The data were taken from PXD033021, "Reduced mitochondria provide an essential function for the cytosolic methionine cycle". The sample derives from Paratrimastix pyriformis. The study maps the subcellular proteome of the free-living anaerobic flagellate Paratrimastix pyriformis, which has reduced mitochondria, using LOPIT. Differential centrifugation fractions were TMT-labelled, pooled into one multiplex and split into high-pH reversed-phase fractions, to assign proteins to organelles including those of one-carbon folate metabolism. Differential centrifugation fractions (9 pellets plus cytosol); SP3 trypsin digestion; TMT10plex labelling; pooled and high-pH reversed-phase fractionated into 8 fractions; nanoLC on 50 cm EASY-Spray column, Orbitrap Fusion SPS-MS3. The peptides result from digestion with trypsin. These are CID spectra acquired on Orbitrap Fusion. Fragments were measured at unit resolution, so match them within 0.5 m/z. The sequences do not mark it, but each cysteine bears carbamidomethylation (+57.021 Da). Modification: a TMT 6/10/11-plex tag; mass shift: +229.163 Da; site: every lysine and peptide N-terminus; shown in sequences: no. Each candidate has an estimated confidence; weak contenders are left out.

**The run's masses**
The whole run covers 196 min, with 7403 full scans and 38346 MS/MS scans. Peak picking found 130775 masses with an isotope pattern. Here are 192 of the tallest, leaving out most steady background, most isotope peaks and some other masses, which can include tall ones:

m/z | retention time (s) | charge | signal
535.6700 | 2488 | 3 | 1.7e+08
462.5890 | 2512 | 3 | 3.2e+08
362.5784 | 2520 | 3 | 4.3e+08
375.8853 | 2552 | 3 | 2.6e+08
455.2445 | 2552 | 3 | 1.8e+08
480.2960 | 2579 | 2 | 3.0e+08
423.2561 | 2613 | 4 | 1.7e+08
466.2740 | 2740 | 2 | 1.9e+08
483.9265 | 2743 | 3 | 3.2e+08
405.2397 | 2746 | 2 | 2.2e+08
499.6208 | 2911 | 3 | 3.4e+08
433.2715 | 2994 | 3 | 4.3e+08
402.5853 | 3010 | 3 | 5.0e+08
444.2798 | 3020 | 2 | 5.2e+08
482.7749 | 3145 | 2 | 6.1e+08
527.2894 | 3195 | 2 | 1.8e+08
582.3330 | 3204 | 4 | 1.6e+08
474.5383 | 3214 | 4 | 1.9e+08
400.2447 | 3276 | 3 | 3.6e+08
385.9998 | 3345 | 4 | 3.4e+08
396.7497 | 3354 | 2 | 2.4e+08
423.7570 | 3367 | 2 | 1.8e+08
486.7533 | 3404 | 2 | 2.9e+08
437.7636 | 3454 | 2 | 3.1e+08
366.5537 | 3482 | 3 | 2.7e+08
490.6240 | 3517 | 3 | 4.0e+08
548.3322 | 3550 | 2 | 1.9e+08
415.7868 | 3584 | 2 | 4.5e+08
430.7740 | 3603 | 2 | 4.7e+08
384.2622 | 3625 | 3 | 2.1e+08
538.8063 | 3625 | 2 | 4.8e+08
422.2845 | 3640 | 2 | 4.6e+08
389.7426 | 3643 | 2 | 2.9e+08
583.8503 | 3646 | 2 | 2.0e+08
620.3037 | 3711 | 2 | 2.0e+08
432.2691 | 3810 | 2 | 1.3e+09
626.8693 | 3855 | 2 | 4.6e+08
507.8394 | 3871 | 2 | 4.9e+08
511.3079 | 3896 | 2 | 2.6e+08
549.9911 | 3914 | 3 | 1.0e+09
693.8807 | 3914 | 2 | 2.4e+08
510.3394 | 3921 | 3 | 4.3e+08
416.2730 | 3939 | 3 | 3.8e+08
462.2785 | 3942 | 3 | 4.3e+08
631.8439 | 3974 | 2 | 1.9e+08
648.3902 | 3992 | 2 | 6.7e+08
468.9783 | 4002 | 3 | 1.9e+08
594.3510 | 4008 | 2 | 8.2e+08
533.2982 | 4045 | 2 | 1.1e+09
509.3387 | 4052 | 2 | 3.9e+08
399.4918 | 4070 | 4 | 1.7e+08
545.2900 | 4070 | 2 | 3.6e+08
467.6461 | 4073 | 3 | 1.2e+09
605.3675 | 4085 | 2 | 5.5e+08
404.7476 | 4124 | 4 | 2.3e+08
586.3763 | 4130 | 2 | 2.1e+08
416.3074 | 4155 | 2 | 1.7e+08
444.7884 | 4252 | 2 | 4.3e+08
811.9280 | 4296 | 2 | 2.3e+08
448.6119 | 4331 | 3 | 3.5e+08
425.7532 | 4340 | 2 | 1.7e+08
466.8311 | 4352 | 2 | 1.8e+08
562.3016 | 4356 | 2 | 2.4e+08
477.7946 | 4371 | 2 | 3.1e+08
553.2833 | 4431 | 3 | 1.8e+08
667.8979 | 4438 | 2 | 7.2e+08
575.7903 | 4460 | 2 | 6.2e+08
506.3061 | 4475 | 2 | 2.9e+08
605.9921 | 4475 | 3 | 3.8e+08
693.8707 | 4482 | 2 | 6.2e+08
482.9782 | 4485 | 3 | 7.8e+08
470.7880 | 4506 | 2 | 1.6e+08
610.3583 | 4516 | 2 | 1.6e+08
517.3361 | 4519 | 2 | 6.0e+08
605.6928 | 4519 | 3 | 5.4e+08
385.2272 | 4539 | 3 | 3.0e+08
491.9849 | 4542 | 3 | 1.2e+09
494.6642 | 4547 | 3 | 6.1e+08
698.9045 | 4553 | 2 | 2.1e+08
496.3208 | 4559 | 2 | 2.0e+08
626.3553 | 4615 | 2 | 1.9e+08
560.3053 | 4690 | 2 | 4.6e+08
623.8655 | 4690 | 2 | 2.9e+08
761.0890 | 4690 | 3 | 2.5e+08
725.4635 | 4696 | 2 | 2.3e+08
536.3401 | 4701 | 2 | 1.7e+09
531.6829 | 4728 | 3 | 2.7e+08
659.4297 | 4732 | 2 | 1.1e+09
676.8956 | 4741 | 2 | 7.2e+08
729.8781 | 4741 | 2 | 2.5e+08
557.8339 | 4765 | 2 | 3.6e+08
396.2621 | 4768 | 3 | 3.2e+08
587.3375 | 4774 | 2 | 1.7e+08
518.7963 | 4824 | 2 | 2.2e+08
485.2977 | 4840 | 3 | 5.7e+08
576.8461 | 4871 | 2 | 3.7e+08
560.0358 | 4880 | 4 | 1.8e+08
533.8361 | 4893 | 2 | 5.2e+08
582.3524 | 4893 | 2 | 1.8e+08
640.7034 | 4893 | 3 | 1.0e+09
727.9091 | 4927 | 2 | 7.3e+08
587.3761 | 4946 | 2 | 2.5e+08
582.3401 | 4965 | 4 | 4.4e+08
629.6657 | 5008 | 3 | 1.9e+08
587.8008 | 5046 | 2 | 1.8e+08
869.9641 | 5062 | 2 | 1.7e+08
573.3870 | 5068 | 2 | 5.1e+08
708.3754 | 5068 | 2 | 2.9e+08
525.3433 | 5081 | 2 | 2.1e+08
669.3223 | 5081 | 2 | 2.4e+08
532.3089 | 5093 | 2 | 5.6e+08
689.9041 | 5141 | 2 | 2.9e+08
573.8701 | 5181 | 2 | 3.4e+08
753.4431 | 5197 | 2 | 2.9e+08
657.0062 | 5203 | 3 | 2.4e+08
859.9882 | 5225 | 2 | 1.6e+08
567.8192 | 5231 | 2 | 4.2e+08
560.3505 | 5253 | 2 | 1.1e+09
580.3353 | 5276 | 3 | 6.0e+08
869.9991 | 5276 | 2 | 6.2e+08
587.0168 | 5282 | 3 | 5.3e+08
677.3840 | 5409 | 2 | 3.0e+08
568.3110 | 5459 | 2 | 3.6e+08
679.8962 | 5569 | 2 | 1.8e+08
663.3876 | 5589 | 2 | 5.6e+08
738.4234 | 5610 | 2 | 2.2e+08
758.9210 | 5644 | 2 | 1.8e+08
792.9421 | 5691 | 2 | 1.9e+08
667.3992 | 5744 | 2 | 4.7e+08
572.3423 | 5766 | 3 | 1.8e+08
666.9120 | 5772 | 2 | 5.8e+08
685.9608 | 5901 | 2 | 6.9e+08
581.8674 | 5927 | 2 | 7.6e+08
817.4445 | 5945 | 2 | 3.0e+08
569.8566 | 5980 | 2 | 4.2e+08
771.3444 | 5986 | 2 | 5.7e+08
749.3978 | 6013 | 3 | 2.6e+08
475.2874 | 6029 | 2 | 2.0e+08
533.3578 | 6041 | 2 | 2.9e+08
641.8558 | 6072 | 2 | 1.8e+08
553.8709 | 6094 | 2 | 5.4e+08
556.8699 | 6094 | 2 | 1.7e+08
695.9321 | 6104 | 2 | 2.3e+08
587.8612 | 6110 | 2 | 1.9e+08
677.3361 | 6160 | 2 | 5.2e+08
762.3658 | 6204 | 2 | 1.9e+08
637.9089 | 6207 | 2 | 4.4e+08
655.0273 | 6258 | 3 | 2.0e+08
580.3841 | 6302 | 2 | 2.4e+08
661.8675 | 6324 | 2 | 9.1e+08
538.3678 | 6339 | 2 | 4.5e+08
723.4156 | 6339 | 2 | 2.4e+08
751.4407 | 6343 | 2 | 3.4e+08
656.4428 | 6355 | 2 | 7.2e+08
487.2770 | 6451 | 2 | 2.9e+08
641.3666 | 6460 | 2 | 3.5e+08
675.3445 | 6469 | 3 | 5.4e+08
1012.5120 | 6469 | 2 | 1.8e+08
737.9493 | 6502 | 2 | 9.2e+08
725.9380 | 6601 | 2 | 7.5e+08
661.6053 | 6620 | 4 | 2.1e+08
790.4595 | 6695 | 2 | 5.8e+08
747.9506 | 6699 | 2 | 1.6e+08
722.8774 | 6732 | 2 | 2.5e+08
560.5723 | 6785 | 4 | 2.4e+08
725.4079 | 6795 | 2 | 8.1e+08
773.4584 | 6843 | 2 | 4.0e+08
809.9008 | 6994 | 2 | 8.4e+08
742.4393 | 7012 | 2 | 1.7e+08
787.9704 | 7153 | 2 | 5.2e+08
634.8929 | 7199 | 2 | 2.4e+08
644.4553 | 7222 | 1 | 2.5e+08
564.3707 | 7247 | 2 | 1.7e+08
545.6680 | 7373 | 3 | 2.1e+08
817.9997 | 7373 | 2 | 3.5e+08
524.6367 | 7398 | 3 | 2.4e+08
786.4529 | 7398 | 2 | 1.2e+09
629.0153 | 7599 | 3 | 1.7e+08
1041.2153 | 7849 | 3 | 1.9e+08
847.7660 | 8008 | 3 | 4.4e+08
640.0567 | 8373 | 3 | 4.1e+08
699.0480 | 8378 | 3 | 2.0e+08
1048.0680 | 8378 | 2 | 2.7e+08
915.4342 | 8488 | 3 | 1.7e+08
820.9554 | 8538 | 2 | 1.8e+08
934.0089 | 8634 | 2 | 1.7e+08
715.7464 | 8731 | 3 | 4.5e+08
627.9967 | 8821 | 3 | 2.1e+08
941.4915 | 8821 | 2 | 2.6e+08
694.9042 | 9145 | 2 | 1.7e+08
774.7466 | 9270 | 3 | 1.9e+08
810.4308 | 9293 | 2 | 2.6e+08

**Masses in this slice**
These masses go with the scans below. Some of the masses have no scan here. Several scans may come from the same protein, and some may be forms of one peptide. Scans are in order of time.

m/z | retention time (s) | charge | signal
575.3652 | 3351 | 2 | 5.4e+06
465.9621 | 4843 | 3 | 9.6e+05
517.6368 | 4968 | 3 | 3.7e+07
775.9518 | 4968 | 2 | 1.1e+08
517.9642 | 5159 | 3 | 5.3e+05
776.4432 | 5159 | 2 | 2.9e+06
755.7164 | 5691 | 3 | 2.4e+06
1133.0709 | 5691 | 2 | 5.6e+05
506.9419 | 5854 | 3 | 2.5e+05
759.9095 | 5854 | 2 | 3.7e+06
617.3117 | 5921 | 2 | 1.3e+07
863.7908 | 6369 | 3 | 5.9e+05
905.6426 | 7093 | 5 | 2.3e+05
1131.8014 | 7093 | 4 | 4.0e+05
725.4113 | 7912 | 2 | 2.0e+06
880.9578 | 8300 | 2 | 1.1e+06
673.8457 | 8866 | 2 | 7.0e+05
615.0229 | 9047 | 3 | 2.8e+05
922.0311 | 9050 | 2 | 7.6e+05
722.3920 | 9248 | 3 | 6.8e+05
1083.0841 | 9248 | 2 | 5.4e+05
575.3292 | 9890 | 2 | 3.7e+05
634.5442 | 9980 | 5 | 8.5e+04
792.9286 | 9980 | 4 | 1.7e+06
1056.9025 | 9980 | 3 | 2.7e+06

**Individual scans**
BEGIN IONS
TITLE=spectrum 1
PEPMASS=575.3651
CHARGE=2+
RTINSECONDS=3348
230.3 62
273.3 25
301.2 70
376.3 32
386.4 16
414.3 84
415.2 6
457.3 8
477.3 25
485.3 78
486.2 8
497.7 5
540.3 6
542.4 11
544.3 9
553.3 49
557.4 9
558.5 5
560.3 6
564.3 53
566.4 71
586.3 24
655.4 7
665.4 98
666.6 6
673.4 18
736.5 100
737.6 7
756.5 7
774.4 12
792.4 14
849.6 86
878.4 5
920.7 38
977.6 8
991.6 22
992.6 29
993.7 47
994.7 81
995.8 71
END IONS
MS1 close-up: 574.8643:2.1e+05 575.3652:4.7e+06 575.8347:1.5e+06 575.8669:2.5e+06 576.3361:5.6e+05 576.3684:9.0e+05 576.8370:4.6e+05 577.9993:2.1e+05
Peptide call: ALATSTK [99%]
Annotated peaks: 273.3 -> a1, 301.2 -> b1, 376.3 -> y1, 386.4 -> a2, 414.3 -> b2, 415.2 -> b2 13C, 457.3 -> a3, 477.3 -> y2, 485.3 -> b3, 486.2 -> b3 13C, 564.3 -> y3, 566.4 -> precursor-H2O(2+), 586.3 -> b4, 655.4 -> b5-H2O, 665.4 -> y4, 666.6 -> y4 13C, 673.4 -> b5, 736.5 -> y5, 737.6 -> y5 13C, 756.5 -> b6-H2O, 774.4 -> b6, 849.6 -> y6

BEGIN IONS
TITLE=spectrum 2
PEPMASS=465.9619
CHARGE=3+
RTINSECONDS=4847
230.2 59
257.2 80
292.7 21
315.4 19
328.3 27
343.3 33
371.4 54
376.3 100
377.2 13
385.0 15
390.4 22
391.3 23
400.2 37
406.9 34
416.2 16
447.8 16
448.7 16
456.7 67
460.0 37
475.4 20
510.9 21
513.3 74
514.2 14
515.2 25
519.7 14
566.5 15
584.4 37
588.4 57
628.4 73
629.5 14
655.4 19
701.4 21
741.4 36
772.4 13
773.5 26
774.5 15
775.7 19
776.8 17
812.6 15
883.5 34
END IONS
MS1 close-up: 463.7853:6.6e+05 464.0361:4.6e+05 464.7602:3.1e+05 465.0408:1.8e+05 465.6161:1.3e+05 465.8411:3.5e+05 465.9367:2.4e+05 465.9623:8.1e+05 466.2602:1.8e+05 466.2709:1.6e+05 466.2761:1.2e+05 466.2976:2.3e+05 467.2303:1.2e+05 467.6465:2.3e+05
Peptide call: ADVILAAHK [99%]
Annotated peaks: 257.2 -> y2(2+) or y5(3+), 292.7 -> y3(2+), 328.3 -> y4(2+), 371.4 -> b5(2+), 376.3 -> y1, 377.2 -> y1 13C, 385.0 -> y5(2+), 406.9 -> b6(2+), 416.2 -> b2, 460.0 -> precursor-H2O(3+), 510.9 -> b8(2+), 513.3 -> y2, 514.2 -> y2 13C, 515.2 -> b3, 584.4 -> y3, 628.4 -> b4, 629.5 -> b4 13C, 655.4 -> y4, 741.4 -> b5, 812.6 -> b6, 883.5 -> b7

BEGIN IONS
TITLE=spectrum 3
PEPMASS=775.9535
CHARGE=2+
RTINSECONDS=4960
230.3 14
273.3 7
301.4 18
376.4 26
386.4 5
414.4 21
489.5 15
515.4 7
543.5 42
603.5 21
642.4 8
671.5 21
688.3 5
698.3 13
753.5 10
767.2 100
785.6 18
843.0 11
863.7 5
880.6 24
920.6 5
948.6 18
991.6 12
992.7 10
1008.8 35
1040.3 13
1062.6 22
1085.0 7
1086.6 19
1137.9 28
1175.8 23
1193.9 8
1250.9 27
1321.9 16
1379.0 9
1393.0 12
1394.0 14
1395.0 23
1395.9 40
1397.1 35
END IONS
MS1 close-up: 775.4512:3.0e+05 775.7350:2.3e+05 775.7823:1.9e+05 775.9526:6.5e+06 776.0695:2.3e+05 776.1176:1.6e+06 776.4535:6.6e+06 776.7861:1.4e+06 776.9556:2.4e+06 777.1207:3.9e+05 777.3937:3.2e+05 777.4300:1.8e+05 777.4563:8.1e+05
Peptide call: ALEQNYNLK [99%]
Annotated peaks: 273.3 -> a1, 301.4 -> b1, 376.4 -> y1, 386.4 -> a2, 414.4 -> b2, 489.5 -> y2, 515.4 -> a3, 543.5 -> b3, 603.5 -> y3, 671.5 -> b4, 767.2 -> precursor-H2O(2+), 785.6 -> b5, 863.7 -> y5-NH3, 880.6 -> y5, 920.6 -> a6, 948.6 -> b6, 991.6 -> y6-NH3, 1008.8 -> y6, 1062.6 -> b7, 1137.9 -> y7, 1175.8 -> b8, 1250.9 -> y8

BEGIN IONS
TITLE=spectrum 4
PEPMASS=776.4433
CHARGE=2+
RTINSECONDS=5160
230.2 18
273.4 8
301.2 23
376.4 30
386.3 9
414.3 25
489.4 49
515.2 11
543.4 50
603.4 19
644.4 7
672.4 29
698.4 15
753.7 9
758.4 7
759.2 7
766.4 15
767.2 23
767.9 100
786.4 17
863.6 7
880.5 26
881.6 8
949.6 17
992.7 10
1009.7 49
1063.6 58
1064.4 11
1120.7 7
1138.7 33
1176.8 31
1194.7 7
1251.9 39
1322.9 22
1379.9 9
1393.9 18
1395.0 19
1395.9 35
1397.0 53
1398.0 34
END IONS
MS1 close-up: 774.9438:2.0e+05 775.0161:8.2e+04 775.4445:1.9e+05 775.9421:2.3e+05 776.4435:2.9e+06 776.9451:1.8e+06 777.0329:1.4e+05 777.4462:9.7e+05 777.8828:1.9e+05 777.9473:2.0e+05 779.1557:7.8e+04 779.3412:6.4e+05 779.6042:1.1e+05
Compared with scan 3, this peptide measures about 0.98 Da heavier. Shared peaks include scan 3's b1, b2, b3, y1, y2, y3 and y5.
Peptide call: ALEQ[Deamidated]NYNLK [98%]
Annotated peaks: 273.4 -> a1, 301.2 -> b1, 376.4 -> y1, 386.3 -> a2, 414.3 -> b2, 489.4 -> y2, 515.2 -> a3, 543.4 -> b3, 603.4 -> y3, 644.4 -> a4, 672.4 -> b4, 758.4 -> a5, 766.4 -> y4, 767.9 -> precursor-H2O(2+), 786.4 -> b5, 863.6 -> y5-NH3, 880.5 -> y5, 881.6 -> y5 13C, 949.6 -> b6, 992.7 -> y6-NH3, 1009.7 -> y6, 1063.6 -> b7, 1064.4 -> b7 13C, 1120.7 -> y7-H2O, 1138.7 -> y7, 1176.8 -> b8, 1251.9 -> y8

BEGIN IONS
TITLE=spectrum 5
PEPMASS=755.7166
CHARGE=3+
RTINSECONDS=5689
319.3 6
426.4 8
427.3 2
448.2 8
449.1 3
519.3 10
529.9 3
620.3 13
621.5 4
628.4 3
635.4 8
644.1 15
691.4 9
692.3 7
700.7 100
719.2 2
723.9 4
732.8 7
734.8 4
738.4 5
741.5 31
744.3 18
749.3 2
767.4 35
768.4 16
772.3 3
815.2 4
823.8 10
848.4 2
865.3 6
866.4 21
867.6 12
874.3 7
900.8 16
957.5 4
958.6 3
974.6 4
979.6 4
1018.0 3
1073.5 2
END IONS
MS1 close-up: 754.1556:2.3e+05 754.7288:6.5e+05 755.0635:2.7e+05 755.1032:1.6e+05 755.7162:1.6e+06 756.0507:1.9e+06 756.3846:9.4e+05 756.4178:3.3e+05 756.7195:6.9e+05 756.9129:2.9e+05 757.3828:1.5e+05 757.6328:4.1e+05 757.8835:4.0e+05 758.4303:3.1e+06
Peptide call: PVSDGSGQTNNLVFTAESGR [99%]
Annotated peaks: 319.3 -> y3, 426.4 -> b2, 427.3 -> b2 13C, 448.2 -> y4, 449.1 -> y4 13C, 519.3 -> y5, 620.3 -> y6, 628.4 -> b4, 644.1 -> b11(2+), 691.4 -> b12-H2O(2+), 700.7 -> b12(2+), 738.4 -> y14-H2O(2+), 767.4 -> y7, 768.4 -> y7 13C, 823.8 -> b14(2+), 848.4 -> y8-H2O, 866.4 -> y8, 867.6 -> y8 13C, 957.5 -> b8, 979.6 -> y9

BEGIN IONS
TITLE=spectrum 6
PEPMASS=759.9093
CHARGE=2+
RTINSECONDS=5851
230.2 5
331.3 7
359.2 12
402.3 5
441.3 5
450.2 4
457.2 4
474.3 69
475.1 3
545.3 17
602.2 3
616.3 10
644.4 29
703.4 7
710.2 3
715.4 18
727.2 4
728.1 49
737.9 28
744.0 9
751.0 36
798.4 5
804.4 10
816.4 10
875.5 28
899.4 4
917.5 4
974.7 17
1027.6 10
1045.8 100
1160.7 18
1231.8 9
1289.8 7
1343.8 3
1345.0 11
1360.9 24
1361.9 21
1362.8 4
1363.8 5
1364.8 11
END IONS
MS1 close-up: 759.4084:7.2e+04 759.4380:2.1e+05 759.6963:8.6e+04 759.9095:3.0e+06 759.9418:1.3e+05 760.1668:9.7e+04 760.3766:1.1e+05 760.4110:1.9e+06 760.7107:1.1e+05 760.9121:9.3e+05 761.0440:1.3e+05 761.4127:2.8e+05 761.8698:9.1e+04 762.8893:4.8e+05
Peptide call: EDAVATTQWLR [99%]
Annotated peaks: 331.3 -> a1, 359.2 -> b1, 474.3 -> y3 or b2, 545.3 -> b3, 602.2 -> y4, 616.3 -> a4, 644.4 -> b4, 703.4 -> y5, 715.4 -> b5, 751.0 -> precursor-H2O(2+), 798.4 -> b6-H2O, 804.4 -> y6, 816.4 -> b6, 875.5 -> y7, 899.4 -> b7-H2O, 917.5 -> b7, 974.7 -> y8, 1027.6 -> y9-H2O or b8-H2O, 1045.8 -> y9, 1160.7 -> y10, 1231.8 -> b9

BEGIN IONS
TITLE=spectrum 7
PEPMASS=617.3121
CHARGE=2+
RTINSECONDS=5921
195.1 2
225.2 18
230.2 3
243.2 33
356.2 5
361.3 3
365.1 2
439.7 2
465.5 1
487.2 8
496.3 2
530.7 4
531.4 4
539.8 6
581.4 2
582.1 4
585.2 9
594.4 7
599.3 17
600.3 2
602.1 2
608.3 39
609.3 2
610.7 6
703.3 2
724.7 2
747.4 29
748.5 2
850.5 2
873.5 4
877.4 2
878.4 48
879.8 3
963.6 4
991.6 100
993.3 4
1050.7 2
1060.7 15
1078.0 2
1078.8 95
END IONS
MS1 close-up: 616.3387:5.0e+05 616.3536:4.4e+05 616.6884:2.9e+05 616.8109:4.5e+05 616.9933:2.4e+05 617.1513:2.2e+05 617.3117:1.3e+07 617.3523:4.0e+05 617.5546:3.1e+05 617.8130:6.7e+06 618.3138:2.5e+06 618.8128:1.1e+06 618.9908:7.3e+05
Peptide call: MGLSEMISH [99%]
Annotated peaks: 225.2 -> y2-H2O, 243.2 -> y2, 356.2 -> y3, 361.3 -> b1, 487.2 -> y4, 531.4 -> b3, 599.3 -> y5-NH3, 608.3 -> precursor-H2O(2+), 703.3 -> y6, 747.4 -> b5, 748.5 -> b5 13C, 873.5 -> y8, 878.4 -> b6, 963.6 -> a7, 991.6 -> b7, 1060.7 -> b8-H2O, 1078.8 -> b8

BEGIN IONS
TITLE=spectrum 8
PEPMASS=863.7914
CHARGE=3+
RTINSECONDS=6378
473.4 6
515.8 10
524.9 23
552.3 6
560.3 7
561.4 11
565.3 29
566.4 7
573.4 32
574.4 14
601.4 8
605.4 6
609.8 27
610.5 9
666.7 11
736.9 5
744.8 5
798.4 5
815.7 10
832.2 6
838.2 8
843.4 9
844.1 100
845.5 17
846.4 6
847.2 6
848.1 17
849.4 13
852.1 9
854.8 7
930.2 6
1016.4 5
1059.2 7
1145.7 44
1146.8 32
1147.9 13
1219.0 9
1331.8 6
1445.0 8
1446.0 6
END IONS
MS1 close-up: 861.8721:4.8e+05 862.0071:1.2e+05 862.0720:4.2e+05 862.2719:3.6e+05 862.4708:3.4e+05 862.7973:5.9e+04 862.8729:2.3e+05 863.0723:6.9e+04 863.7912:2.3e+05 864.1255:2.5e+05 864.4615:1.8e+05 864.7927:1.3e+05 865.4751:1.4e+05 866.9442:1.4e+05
Peptide call: CVTADGNTVALIPGMYHSPK [90%]
Annotated peaks: 473.4 -> y2, 524.9 -> y7(2+) or b8(2+), 573.4 -> y8(2+), 609.8 -> b10(2+), 666.7 -> b11(2+), 815.7 -> b6-H2O, 1059.2 -> b18(2+), 1145.7 -> y8, 1146.8 -> y8 13C, 1219.0 -> b10, 1331.8 -> b11, 1445.0 -> b12, 1446.0 -> b12 13C

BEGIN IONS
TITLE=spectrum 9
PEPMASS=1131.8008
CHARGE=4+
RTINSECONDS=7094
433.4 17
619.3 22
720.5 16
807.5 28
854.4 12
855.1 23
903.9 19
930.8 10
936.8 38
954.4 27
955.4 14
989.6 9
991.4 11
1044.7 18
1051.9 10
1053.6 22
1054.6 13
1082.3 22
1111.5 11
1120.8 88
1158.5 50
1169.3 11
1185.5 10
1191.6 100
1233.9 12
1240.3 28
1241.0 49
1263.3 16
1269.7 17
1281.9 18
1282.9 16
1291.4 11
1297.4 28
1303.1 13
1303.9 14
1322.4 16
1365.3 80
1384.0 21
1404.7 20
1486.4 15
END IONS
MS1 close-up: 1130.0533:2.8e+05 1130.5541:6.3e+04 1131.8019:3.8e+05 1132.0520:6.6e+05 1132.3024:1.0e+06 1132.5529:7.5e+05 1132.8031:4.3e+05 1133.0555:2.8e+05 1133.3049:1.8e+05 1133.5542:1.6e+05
Peptide call: VIMNRPTIEAHSEPCEIEENEVYCLDIVM[Oxidation]STGEGK [90%]
Annotated peaks: 433.4 -> y2, 619.3 -> y4, 720.5 -> y5, 807.5 -> y6, 936.8 -> b22(3+), 954.4 -> y7, 955.4 -> y7 13C, 1053.6 -> y8, 1054.6 -> y8 13C, 1082.3 -> b25(3+), 1240.3 -> b29(3+), 1281.9 -> y10, 1282.9 -> y10 13C, 1384.0 -> b34(3+)

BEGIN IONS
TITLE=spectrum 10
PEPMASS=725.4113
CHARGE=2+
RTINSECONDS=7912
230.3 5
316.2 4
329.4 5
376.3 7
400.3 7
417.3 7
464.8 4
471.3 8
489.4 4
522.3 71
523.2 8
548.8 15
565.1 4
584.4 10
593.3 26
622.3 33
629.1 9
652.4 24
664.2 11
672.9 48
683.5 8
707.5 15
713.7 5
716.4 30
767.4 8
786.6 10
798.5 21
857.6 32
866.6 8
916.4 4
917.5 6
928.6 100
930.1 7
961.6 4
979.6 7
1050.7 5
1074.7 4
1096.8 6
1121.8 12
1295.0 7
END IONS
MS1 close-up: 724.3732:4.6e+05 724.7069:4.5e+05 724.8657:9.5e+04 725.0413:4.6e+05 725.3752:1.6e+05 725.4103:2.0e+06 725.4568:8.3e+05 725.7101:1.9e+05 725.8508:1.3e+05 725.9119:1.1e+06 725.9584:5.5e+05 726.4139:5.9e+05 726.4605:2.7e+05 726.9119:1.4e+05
Peptide call: ITGTALAAPAFTS [90%]
Annotated peaks: 522.3 -> y5, 523.2 -> y5 13C, 584.4 -> b4-H2O, 593.3 -> y6, 664.2 -> y7, 716.4 -> precursor-H2O(2+), 786.6 -> b6, 857.6 -> b7, 928.6 -> b8, 1096.8 -> b10

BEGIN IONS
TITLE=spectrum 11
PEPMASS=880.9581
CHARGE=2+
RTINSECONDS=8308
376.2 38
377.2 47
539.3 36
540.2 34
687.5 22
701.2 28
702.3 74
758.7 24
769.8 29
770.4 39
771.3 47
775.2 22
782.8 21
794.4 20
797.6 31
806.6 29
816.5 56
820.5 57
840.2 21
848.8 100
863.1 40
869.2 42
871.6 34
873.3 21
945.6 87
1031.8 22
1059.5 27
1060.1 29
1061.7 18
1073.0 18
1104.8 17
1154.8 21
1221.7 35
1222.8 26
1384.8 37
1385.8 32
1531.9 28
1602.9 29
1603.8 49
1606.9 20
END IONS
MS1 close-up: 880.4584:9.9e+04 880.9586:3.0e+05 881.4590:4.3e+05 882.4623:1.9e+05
Peptide call: FYFEGWYYK [99%]
Annotated peaks: 376.2 -> y1, 377.2 -> b1, 539.3 -> y2, 687.5 -> b3, 702.3 -> y3, 816.5 -> b4, 871.6 -> precursor-H2O(2+), 873.3 -> b5, 945.6 -> y5, 1059.5 -> b6, 1221.7 -> y7, 1222.8 -> y7 13C, 1384.8 -> y8, 1385.8 -> y8 13C

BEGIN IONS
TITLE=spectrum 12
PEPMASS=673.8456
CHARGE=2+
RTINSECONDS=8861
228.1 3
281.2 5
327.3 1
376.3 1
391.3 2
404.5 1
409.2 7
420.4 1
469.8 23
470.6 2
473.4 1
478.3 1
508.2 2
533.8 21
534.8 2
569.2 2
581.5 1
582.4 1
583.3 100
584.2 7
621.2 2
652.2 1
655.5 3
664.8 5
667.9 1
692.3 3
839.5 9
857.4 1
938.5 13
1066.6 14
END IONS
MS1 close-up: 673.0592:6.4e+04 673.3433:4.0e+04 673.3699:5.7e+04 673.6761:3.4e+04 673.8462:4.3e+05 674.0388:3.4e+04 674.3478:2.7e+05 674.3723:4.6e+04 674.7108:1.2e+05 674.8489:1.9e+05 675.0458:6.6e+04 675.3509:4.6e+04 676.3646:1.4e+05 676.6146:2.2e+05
Peptide call: EDFAFVQVY [99%]
Annotated peaks: 281.2 -> y2, 409.2 -> y3, 508.2 -> y4, 655.5 -> y5, 664.8 -> precursor-H2O(2+), 692.3 -> b4, 839.5 -> b5, 938.5 -> b6, 1066.6 -> b7

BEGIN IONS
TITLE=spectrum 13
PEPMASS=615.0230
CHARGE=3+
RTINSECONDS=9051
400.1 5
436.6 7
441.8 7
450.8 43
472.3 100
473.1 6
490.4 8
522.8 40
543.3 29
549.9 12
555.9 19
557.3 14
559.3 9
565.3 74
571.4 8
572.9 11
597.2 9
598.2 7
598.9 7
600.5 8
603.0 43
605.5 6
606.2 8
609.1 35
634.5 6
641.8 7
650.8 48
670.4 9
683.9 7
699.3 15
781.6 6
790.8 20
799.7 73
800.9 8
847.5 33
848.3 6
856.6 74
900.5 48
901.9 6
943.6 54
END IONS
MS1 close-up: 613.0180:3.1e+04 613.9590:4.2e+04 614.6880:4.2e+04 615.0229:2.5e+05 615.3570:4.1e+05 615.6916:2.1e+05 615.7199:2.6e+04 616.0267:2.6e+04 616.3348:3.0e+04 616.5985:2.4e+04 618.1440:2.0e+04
Peptide call: VLDLETPFRPGGSLL [99%]
Annotated peaks: 472.3 -> y9(2+), 490.4 -> b7-H2O(2+), 522.8 -> y10(2+), 543.3 -> y6, 557.3 -> b3, 572.9 -> b8(2+), 609.1 -> precursor-H2O(3+), 641.8 -> b9-H2O(2+), 650.8 -> b9(2+), 670.4 -> b4, 699.3 -> y7 or b10(2+), 799.7 -> b13(2+), 847.5 -> b14-H2O(2+), 856.6 -> b14(2+), 900.5 -> b6, 943.6 -> y9

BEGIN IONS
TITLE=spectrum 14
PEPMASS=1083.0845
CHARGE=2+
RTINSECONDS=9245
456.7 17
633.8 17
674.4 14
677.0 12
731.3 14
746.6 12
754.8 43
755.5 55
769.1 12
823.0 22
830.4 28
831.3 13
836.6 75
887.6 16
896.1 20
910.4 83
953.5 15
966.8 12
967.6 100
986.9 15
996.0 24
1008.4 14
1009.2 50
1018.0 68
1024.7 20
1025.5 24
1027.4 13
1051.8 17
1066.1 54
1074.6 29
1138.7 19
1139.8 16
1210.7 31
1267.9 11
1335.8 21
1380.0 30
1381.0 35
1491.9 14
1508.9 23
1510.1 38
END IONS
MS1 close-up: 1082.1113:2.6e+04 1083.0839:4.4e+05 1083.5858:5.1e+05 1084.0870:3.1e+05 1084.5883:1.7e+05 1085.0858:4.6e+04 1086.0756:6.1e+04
Peptide call: LLFAGVGHNAGIEYFNTL [99%]
Annotated peaks: 674.4 -> b4, 731.3 -> b5, 746.6 -> y14(2+), 830.4 -> b6, 831.3 -> b6 13C, 836.6 -> b14(2+), 887.6 -> b7, 910.4 -> b15(2+), 1018.0 -> b17(2+), 1024.7 -> b8, 1027.4 -> y9, 1138.7 -> b9, 1139.8 -> b9 13C, 1335.8 -> y12, 1380.0 -> b12, 1491.9 -> y14 or b13-NH3, 1508.9 -> b13

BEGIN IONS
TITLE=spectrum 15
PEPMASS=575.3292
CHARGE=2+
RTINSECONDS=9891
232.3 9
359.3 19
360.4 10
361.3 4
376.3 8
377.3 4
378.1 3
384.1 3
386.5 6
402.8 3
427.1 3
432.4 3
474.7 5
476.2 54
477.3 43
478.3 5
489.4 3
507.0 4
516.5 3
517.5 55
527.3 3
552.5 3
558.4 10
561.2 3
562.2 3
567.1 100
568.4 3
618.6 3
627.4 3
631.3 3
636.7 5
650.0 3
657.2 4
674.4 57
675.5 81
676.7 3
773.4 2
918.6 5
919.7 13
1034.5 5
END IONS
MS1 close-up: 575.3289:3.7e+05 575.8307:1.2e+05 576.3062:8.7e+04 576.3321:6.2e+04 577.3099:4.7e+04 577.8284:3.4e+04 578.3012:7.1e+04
Peptide call: FPSLPFNV [95%]
Annotated peaks: 232.3 -> y2, 476.2 -> y4, 561.2 -> b3, 674.4 -> b4, 773.4 -> y7, 918.6 -> b6

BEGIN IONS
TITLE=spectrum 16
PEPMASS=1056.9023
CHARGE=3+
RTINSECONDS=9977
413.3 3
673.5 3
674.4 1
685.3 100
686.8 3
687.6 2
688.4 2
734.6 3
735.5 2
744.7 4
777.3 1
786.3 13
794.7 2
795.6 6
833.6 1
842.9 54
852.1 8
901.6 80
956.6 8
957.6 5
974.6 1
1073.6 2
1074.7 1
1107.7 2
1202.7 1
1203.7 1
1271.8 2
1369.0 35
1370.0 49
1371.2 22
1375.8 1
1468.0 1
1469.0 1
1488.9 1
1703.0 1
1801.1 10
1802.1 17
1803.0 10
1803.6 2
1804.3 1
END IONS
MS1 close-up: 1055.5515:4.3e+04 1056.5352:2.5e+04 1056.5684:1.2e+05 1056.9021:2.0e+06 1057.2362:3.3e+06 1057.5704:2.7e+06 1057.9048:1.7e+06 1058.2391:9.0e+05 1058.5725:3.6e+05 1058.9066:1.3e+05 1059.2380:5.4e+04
Peptide call: VNDEEGTVEGDITLVPPFAPWPVTK [90%]
Annotated peaks: 673.5 -> y4, 674.4 -> y4 13C, 685.3 -> y10(2+), 734.6 -> y11(2+), 744.7 -> b12(2+), 786.3 -> b13-H2O(2+), 1073.6 -> b8, 1074.7 -> b8 13C, 1202.7 -> b9, 1203.7 -> b9 13C, 1271.8 -> y9, 1369.0 -> y10, 1801.1 -> b15

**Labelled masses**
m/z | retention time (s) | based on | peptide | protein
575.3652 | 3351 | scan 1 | ALATSTK | ERBB-3 BINDING PROTEIN 1 (A0ABQ8UAZ9)
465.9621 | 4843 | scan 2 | ADVILAAHK | ERBB-3 BINDING PROTEIN 1 (A0ABQ8UAZ9)
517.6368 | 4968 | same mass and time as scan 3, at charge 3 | ALEQNYNLK | ERBB-3 BINDING PROTEIN 1 (A0ABQ8UAZ9)
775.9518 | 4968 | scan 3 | ALEQNYNLK | ERBB-3 BINDING PROTEIN 1 (A0ABQ8UAZ9)
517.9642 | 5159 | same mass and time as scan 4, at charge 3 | ALEQ[Deamidated]NYNLK | ERBB-3 BINDING PROTEIN 1 (A0ABQ8UAZ9)
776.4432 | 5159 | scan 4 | ALEQ[Deamidated]NYNLK | ERBB-3 BINDING PROTEIN 1 (A0ABQ8UAZ9)
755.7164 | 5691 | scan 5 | PVSDGSGQTNNLVFTAESGR | protein-tyrosine-phosphatase (A0ABQ8URQ5)
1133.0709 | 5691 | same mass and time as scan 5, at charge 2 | PVSDGSGQTNNLVFTAESGR | protein-tyrosine-phosphatase (A0ABQ8URQ5)
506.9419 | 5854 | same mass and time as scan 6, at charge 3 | EDAVATTQWLR | Glycosyl transferase (A0ABQ8UQD6)
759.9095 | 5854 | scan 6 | EDAVATTQWLR | Glycosyl transferase (A0ABQ8UQD6)
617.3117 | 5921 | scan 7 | MGLSEMISH | ERBB-3 BINDING PROTEIN 1 (A0ABQ8UAZ9)
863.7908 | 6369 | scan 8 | CVTADGNTVALIPGMYHSPK | protein-tyrosine-phosphatase (A0ABQ8URQ5)
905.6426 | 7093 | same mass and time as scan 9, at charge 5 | VIMNRPTIEAHSEPCEIEENEVYCLDIVM[Oxidation]STGEGK | ERBB-3 BINDING PROTEIN 1 (A0ABQ8UAZ9)
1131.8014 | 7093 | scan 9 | VIMNRPTIEAHSEPCEIEENEVYCLDIVM[Oxidation]STGEGK | ERBB-3 BINDING PROTEIN 1 (A0ABQ8UAZ9)
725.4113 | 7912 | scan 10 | ITGTALAAPAFTS | ERBB-3 BINDING PROTEIN 1 (A0ABQ8UAZ9)
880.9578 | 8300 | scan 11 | FYFEGWYYK | protein-tyrosine-phosphatase (A0ABQ8URQ5)
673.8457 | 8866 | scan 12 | EDFAFVQVY | protein-tyrosine-phosphatase (A0ABQ8URQ5)
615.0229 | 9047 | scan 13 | VLDLETPFRPGGSLL | Glycosyl transferase (A0ABQ8UQD6)
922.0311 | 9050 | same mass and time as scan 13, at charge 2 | VLDLETPFRPGGSLL | Glycosyl transferase (A0ABQ8UQD6)
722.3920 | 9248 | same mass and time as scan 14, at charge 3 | LLFAGVGHNAGIEYFNTL | protein-tyrosine-phosphatase (A0ABQ8URQ5)
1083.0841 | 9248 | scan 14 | LLFAGVGHNAGIEYFNTL | protein-tyrosine-phosphatase (A0ABQ8URQ5)
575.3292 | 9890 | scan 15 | FPSLPFNV | ERBB-3 BINDING PROTEIN 1 (A0ABQ8UAZ9)
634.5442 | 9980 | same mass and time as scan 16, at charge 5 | VNDEEGTVEGDITLVPPFAPWPVTK | protein-tyrosine-phosphatase (A0ABQ8URQ5)
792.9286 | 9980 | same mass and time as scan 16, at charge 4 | VNDEEGTVEGDITLVPPFAPWPVTK | protein-tyrosine-phosphatase (A0ABQ8URQ5)
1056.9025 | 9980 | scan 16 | VNDEEGTVEGDITLVPPFAPWPVTK | protein-tyrosine-phosphatase (A0ABQ8URQ5)

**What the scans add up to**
- Scans 1, 2, 3, 4, 7, 9, 10 and 15: 7 peptides of ERBB-3 BINDING PROTEIN 1 (PAPYR_8289, A0ABQ8UAZ9). These scans cover residues 219-227, 279-313, 327-335, 350-357, 367-375, 409-421 and 433-439 of its 466 residues.
- Scans 5, 8, 11, 12, 14 and 16: 6 peptides of protein-tyrosine-phosphatase (PAPYR_3754, A0ABQ8URQ5). These scans cover residues 64-101, 143-167, 398-417 and 515-532 of its 1045 residues.
- Scans 6 and 13: 2 peptides of Glycosyl transferase (PAPYR_3118, A0ABQ8UQD6). These scans cover residues 1374-1384 and 1449-1463 of its 1542 residues.